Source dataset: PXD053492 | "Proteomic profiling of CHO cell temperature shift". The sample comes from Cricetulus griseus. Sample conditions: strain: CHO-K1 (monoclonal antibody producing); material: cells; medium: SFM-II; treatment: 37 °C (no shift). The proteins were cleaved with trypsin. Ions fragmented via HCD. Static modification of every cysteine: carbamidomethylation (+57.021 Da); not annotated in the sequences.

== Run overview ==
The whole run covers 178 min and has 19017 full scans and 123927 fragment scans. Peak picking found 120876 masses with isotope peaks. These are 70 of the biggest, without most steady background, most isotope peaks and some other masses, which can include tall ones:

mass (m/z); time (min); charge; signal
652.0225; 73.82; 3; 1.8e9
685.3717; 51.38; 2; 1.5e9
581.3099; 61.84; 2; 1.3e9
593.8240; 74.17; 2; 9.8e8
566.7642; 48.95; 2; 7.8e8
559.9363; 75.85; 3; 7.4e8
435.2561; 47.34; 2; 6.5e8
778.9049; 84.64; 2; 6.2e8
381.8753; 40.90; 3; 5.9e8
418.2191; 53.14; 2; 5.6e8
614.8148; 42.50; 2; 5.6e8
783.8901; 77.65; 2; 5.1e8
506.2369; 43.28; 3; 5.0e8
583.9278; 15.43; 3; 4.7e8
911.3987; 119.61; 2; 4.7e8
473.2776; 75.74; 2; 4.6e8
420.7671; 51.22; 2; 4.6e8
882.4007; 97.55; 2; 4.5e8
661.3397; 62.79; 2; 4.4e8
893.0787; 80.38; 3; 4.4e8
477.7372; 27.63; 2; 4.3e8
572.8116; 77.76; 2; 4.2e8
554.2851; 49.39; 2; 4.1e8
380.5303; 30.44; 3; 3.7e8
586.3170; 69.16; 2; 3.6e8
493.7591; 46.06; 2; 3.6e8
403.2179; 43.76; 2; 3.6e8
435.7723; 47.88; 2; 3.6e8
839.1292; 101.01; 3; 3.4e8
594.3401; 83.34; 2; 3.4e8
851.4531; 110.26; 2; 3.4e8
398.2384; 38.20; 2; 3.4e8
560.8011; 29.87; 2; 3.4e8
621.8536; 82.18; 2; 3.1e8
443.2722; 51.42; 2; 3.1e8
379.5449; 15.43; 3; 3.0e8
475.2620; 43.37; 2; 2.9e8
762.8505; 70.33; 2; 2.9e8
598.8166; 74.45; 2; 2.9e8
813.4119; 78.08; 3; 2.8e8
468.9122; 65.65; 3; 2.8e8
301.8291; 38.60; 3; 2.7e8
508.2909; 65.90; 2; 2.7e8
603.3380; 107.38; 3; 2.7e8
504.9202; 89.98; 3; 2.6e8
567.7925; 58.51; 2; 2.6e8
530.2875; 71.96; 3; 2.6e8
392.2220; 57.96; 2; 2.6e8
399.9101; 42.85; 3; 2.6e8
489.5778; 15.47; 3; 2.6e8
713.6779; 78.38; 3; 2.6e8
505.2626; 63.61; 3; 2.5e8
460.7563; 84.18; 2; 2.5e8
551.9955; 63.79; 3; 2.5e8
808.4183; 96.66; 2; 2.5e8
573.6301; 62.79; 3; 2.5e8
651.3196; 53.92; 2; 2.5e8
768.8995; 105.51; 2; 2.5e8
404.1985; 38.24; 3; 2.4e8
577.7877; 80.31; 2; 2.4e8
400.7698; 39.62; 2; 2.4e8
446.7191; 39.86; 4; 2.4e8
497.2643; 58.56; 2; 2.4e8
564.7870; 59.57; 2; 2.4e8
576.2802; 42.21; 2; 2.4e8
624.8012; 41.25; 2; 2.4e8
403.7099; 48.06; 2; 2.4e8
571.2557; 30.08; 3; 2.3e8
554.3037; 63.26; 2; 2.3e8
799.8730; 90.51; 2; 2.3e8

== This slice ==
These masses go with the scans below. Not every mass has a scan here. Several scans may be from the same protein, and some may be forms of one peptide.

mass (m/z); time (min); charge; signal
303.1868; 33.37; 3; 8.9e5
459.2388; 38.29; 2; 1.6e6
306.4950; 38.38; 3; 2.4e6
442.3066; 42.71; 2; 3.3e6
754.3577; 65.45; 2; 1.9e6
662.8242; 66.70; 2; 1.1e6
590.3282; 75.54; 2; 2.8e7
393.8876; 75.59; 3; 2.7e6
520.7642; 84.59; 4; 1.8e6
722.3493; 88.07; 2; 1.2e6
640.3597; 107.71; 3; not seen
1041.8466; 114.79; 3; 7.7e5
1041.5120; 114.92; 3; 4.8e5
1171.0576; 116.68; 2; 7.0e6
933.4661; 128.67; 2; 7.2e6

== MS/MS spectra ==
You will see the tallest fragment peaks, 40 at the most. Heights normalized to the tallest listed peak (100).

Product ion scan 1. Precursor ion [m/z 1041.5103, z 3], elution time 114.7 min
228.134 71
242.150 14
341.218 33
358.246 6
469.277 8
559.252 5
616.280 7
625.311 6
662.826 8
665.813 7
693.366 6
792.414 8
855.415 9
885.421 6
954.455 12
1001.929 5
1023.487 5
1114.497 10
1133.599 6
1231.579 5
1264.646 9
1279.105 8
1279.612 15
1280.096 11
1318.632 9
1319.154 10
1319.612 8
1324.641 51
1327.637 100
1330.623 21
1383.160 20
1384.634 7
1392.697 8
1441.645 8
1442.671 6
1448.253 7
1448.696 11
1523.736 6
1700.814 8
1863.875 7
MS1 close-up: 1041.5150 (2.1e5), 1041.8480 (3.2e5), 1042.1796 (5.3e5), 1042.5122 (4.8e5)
Ions assigned: 228.134 [b2], 242.150 [internal IQ], 341.218 [b3], 469.277 [b4], 625.311 [y5], 662.826 [y11 2+], 855.415 [y7], 1114.497 [y9], 1279.105 [y21 2+], 1279.612 [y21 2+ M+1], 1318.632 [y22-H2O 2+], 1324.641 [y11], 1327.637 [y22 2+], 1383.160 [y23-NH3 2+], 1700.814 [y14], 1863.875 [y15]
Peptide candidates:
1. NIIQPPSCVLHYYNVPLCVTEETFTK - 0.90
Another precursor seems to contribute: NLMEAMQMNGAVVSNGFLR/2 at m/z 1041.50, with 559.252 [b5], 693.366 [y6], 1133.599 [y11], 1264.646 [y12], 1392.697 [y13], 1523.736 [y14]

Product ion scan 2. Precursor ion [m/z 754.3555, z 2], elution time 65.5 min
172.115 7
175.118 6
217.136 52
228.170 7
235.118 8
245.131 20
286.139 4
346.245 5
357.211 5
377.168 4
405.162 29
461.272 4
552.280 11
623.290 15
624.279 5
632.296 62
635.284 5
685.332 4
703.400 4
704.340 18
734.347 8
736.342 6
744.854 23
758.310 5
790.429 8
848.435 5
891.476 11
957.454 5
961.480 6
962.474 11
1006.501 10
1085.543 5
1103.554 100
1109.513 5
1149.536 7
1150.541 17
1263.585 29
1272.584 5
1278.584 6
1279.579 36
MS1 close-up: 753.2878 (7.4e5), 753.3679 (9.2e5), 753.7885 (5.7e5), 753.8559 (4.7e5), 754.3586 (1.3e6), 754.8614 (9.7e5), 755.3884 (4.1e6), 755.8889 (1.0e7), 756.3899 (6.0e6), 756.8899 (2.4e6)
Ions assigned: 217.136 [a2], 245.131 [b2], 346.245 [y3], 377.168 [a3], 405.162 [b3], 461.272 [y4], 552.280 [y10 2+], 623.290 [y11-H2O 2+], 632.296 [y11 2+], 703.400 [y6], 790.429 [y7], 891.476 [y8], 1006.501 [y9], 1085.543 [y10-H2O], 1103.554 [y10], 1263.585 [y11]
Peptide candidates:
1. MICPDTSLEDAKK - 0.99

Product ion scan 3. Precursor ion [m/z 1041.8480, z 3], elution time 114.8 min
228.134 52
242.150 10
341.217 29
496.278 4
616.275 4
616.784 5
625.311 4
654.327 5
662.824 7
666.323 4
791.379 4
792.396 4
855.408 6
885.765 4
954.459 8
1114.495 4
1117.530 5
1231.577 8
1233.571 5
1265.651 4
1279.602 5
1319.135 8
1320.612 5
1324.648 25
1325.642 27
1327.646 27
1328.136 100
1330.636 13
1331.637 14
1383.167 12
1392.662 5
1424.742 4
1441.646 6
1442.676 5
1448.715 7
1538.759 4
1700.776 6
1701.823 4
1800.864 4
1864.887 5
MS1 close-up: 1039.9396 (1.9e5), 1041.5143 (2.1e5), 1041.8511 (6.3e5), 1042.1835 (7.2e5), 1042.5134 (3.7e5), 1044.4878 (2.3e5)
Compared with scan 1, the neutral mass is about 1.01 Da heavier. Shared peaks include that scan's b2, b3, y5, y7, y9, y11 and y11 2+. Moved by the same mass, divided by the ion's charge: that scan's y14 to 1701.823, y15 to 1864.887, y21 2+ to 1279.602, y22 2+ to 1328.136.
Ions assigned: 228.134 [b2], 242.150 [internal IQ], 341.217 [b3], 496.278 [y4], 625.311 [y5], 654.327 [internal PPSCVL], 662.824 [y11 2+], 855.408 [y7], 954.459 [y8], 1114.495 [y9], 1279.602 [y21 2+], 1319.135 [y22-H2O 2+], 1324.648 [y11], 1325.642 [y11 M+1], 1328.136 [y22 2+], 1383.167 [y23-H2O 2+], 1448.715 [y24 2+], 1538.759 [y13], 1700.776 [b14], 1701.823 [y14], 1864.887 [y15]
Peptide candidates:
1. NIIQPPSCVLHYYN[+0.9840]VPLCVTEETFTK - 0.85

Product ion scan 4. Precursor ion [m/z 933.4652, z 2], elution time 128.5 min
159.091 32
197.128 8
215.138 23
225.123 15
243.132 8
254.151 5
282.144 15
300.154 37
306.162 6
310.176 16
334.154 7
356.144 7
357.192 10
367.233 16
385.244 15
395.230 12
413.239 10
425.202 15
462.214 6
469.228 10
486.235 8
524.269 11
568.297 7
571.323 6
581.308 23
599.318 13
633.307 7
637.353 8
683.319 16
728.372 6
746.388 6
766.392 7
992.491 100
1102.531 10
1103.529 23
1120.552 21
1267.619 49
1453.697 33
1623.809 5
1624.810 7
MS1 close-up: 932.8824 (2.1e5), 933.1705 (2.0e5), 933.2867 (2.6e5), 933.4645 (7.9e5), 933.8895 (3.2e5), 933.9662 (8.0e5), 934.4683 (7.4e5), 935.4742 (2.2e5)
Ions assigned: 159.091 [immonium W], 215.138 [a2], 225.123 [b2-H2O], 243.132 [b2], 282.144 [b3-H2O], 300.154 [b3], 306.162 [internal WF-CO], 310.176 [y2], 334.154 [internal WF], 356.144 [internal PEE], 357.192 [internal GLW], 385.244 [a4], 395.230 [b4-H2O], 413.239 [b4], 425.202 [y3], 462.214 [internal WFQ], 469.228 [internal PEEL], 524.269 [y4], 568.297 [internal PEELV], 571.323 [a5], 581.308 [b5-H2O], 599.318 [b5], 637.353 [y5], 683.319 [internal PEELVD], 728.372 [b6-H2O], 746.388 [b6], 766.392 [y6], 992.491 [y8], 1102.531 [y9-H2O], 1103.529 [y9-NH3], 1120.552 [y9], 1267.619 [y10], 1453.697 [y11], 1623.809 [y13], 1624.810 [y13 M+1]
Peptide candidates:
1. EIGLWFQPEELVDYK - 0.99

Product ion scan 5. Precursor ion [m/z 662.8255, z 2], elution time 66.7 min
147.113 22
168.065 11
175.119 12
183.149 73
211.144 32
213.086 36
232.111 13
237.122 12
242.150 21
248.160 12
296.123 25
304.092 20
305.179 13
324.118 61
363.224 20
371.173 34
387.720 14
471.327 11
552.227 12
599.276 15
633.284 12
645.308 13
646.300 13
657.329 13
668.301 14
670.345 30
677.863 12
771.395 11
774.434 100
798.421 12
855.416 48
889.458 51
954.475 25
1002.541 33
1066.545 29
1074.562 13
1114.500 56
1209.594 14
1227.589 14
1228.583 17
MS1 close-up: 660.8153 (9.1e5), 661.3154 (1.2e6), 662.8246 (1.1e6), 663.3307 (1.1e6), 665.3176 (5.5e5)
Ions assigned: 147.113 [y1], 183.149 [a2], 211.144 [b2], 248.160 [y2], 371.173 [b3], 954.475 [y8], 1114.500 [y9], 1227.589 [y10], 1228.583 [y10 M+1]
Peptide candidates:
1. PLCVTEETFTK - 0.99

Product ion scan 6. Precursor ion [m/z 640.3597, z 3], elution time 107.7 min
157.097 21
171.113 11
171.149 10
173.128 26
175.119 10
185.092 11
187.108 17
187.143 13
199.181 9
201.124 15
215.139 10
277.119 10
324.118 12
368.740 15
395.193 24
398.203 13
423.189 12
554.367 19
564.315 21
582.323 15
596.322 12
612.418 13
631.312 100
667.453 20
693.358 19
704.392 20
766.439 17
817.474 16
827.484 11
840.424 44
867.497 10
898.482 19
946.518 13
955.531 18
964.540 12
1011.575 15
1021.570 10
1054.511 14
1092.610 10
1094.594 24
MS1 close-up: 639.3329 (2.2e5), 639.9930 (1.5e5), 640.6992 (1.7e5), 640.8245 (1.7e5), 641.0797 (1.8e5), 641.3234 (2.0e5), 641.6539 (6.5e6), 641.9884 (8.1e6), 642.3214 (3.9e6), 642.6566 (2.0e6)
Ions assigned: 398.203 [y3], 554.367 [b6], 564.315 [y5-H2O], 582.323 [y5], 667.453 [b7], 766.439 [y7], 827.484 [b8], 867.497 [y8], 955.531 [b10], 964.540 [y9], 1021.570 [y10], 1092.610 [y11]
Peptide candidates:
1. KGLIAAICAGPTALLAHEI - 0.99

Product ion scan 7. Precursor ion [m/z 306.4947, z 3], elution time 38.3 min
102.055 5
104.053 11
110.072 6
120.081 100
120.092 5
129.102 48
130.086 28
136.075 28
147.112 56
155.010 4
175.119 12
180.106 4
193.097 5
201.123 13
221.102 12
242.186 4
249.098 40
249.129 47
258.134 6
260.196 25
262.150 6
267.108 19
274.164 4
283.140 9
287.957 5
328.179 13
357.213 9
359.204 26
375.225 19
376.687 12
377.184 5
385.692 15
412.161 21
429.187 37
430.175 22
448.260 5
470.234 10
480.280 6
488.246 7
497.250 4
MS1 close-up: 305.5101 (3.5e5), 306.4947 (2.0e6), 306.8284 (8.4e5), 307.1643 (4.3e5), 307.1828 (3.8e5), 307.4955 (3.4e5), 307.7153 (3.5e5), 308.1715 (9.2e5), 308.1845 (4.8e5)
Ions assigned: 102.055 [a1], 110.072 [immonium H], 129.102 [y1-H2O], 130.086 [y1-NH3], 136.075 [immonium Y], 147.112 [y1], 242.186 [y2-H2O], 249.098 [b2-H2O], 260.196 [y2], 267.108 [b2], 357.213 [y3-H2O], 375.225 [y3], 377.184 [b6-H2O 2+], 412.161 [b3-H2O], 430.175 [b3]
Peptide candidates:
1. EHYIDLK - 0.95

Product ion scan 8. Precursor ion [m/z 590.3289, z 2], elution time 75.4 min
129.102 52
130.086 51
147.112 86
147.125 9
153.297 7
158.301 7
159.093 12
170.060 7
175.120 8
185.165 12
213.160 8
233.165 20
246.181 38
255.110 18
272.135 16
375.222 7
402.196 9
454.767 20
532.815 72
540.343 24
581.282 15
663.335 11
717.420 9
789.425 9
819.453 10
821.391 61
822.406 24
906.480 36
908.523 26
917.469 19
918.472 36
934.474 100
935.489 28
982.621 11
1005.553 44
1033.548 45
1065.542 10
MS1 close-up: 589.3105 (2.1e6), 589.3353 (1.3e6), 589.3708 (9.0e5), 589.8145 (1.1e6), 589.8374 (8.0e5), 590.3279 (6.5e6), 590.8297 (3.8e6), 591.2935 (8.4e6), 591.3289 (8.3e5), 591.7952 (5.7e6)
Ions assigned: 129.102 [y1-H2O], 130.086 [y1-NH3], 147.112 [y1], 185.165 [internal LV-CO], 213.160 [internal LV], 246.181 [y2], 255.110 [b2-NH3], 272.135 [b2], 402.196 [b7-H2O 2+], 454.767 [y8 2+], 532.815 [y9 2+], 663.335 [b5], 821.391 [b7], 906.480 [a8], 908.523 [y8], 934.474 [b8], 1005.553 [a9], 1033.548 [b9]
Peptide candidates:
1. DRPFFTGLVK - 0.99

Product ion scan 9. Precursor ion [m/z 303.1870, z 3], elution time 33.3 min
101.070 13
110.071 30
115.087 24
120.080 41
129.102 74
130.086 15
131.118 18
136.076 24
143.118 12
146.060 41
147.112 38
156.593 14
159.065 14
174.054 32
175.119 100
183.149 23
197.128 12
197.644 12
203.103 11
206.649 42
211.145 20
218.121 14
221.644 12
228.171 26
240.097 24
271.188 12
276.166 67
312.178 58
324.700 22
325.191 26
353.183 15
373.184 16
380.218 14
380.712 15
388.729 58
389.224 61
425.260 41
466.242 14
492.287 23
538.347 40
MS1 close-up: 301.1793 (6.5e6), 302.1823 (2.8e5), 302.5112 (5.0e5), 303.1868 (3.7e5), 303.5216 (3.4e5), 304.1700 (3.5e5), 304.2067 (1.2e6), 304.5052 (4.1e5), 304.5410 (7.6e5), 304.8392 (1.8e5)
Ions assigned: 101.070 [immonium Q], 110.071 [immonium H], 156.593 [y2 2+], 175.119 [y1], 312.178 [y2], 325.191 [y5-NH3 2+], 353.183 [b3-NH3], 389.224 [y6-NH3 2+], 425.260 [y3], 538.347 [y4]
Peptide candidates:
1. LQQLLHR - 0.90

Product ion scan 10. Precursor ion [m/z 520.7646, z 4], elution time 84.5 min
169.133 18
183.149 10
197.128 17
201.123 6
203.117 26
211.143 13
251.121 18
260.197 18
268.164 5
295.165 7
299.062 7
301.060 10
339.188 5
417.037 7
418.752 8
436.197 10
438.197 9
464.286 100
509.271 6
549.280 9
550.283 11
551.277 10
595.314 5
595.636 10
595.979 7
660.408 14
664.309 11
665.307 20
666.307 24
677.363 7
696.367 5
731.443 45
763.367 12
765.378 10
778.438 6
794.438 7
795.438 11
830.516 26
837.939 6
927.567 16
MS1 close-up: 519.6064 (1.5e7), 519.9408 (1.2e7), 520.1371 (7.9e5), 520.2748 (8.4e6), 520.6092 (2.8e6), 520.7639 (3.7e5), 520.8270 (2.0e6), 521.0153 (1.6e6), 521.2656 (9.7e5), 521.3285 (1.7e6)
Ions assigned: 251.121 [a2], 260.197 [y2]
Peptide candidates:
1. FMQASEDLLKEHYIDLK - 0.60
Another precursor seems to contribute: VPTPNVSVVDLTCR/3 at m/z 519.61, with 197.128 [b2], 436.197 [y3], 509.271 [b5], 549.280 [y4], 664.309 [y5], 794.438 [b8]

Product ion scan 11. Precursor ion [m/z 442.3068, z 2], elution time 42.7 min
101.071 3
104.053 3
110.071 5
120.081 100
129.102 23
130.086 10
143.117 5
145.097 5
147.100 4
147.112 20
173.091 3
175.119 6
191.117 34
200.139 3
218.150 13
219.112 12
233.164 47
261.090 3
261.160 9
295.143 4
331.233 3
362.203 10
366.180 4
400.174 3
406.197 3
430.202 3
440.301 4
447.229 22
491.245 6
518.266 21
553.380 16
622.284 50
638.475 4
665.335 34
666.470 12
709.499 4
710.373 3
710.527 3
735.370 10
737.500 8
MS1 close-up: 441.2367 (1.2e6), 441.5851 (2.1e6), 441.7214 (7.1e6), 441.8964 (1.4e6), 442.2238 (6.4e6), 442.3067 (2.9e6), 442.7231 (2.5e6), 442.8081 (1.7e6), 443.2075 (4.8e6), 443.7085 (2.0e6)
Ions assigned: 129.102 [y1-H2O], 130.086 [y1-NH3], 147.112 [y1], 200.139 [y2-H2O], 218.150 [y2], 331.233 [y3], 440.301 [b4], 553.380 [b5], 666.470 [b6], 737.500 [b7]
Peptide candidates:
1. RALVILAK - 0.70

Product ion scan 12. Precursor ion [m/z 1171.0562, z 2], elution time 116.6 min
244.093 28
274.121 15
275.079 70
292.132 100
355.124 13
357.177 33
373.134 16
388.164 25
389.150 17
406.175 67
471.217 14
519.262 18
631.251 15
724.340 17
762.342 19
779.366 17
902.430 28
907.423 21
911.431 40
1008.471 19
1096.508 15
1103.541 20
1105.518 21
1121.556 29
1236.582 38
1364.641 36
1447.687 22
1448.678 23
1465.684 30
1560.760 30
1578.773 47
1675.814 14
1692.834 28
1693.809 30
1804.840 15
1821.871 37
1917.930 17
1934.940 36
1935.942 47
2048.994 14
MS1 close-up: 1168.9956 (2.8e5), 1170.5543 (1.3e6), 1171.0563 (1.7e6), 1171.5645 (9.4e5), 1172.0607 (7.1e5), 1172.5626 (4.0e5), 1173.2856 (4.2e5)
Ions assigned: nothing assigned
Peptide candidates: unidentified
A peptide near this m/z would explain some peaks: EENVGLHQTLDQTLNELNCI/2 at m/z 1170.56, with 292.132 [y2], 373.134 [b3], 406.175 [y3], 519.262 [y4], 762.342 [y6], 779.366 [b7], 907.423 [b8], 1008.471 [b9], 1121.556 [b10], 1236.582 [b11], 1364.641 [b12], 1465.684 [b13], 1578.773 [b14], 1821.871 [b16], 1934.940 [b17], 2048.994 [b18]

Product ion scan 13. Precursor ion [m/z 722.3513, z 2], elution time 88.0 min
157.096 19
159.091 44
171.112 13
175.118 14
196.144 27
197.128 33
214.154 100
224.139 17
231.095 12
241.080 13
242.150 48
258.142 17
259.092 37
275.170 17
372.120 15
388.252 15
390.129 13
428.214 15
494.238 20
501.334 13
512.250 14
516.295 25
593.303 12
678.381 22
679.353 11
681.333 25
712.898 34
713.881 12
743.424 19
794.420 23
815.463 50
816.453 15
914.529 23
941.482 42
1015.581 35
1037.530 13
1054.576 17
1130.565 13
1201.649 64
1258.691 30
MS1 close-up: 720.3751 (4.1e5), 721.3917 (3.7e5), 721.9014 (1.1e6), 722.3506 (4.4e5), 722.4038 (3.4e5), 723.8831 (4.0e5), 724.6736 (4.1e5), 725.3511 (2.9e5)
Ions assigned: 231.095 [a2], 241.080 [b2-H2O], 259.092 [b2], 372.120 [b3-H2O], 390.129 [b3], 593.303 [y9 2+], 681.333 [y5], 794.420 [y6], 941.482 [y7], 1037.530 [y8-NH3], 1054.576 [y8]
Peptide candidates:
1. EEMLFIYSHFK - 0.99

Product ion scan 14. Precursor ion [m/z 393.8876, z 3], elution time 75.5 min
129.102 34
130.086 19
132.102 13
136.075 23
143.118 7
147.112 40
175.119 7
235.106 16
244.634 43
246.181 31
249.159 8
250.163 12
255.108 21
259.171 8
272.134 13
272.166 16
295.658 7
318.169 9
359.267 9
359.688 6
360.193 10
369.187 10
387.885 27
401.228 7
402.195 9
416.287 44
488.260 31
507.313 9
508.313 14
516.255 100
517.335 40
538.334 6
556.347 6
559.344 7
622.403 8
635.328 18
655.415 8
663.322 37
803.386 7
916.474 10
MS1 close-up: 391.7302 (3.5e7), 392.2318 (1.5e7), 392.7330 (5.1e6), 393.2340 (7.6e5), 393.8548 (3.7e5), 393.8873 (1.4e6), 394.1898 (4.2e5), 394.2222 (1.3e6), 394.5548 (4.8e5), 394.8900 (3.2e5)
The same neutral mass as scan 8, in a different charge state and at about the same time. Recurring here: scan 8's b2, b5, y1 and y2.
Ions assigned: 129.102 [y1-H2O], 130.086 [y1-NH3], 147.112 [y1], 246.181 [y2], 250.163 [y5-H2O 2+], 255.108 [b2-NH3], 259.171 [y5 2+], 272.134 [b2], 359.267 [y3], 369.187 [b3], 387.885 [precursor-H2O 3+], 401.228 [internal RPF], 402.195 [b7-H2O 2+], 416.287 [y4], 488.260 [a4], 516.255 [b4], 517.335 [y5], 635.328 [a5], 663.322 [b5], 803.386 [b7-H2O], 916.474 [b8-H2O]
Peptide candidates:
1. DRPFFTGLVK - 0.99

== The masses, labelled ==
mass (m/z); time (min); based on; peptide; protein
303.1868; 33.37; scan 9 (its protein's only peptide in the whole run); LQQLLHR; Kelch domain-containing protein 3 (A0A061IPQ6) (rests on one peptide)
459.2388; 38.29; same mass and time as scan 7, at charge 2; EHYIDLK; Nucleoside diphosphate kinase (G3HBD4)
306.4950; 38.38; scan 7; EHYIDLK; Nucleoside diphosphate kinase (G3HBD4)
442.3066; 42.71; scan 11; RALVILAK (uncertain); Park7, if the peptide is right
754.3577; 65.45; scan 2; MICPDTSLEDAKK; Park7
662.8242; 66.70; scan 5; PLCVTEETFTK; Heterogeneous nuclear ribonucleoprotein L-like (A0A8C2MBH9)
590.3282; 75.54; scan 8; DRPFFTGLVK; Nucleoside diphosphate kinase (G3HBD4)
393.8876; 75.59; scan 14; DRPFFTGLVK; Nucleoside diphosphate kinase (G3HBD4)
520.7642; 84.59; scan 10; FMQASEDLLKEHYIDLK (uncertain); Nucleoside diphosphate kinase (G3HBD4), if the peptide is right
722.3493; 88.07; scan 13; EEMLFIYSHFK; Dbi
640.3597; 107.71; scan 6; KGLIAAICAGPTALLAHEI; Park7
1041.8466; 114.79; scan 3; NIIQPPSCVLHYYN[+0.9840]VPLCVTEETFTK; Heterogeneous nuclear ribonucleoprotein L-like (A0A8C2MBH9)
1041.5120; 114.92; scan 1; NIIQPPSCVLHYYNVPLCVTEETFTK; Heterogeneous nuclear ribonucleoprotein L-like (A0A8C2MBH9)
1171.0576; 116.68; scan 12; no label; -
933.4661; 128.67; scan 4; EIGLWFQPEELVDYK; Nucleoside diphosphate kinase (G3HBD4)

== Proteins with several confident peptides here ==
- Scans 1, 3 and 5: 2 peptides of Heterogeneous nuclear ribonucleoprotein L-like (A0A8C2MBH9). These scans cover residues 501-526 of its 596 residues.
- Scans 2 and 6: 2 peptides of protein deglycase (Park7, G3IEU2). These scans cover residues 51-63 and 99-117 of its 189 residues. Scan 11 may belong here too.
- Scans 4, 7, 8 and 14: 3 peptides of Nucleoside diphosphate kinase (LOC100765914, G3HBD4). These scans cover residues 50-66 and 129-143 of its 152 residues. Scan 10 may belong here too.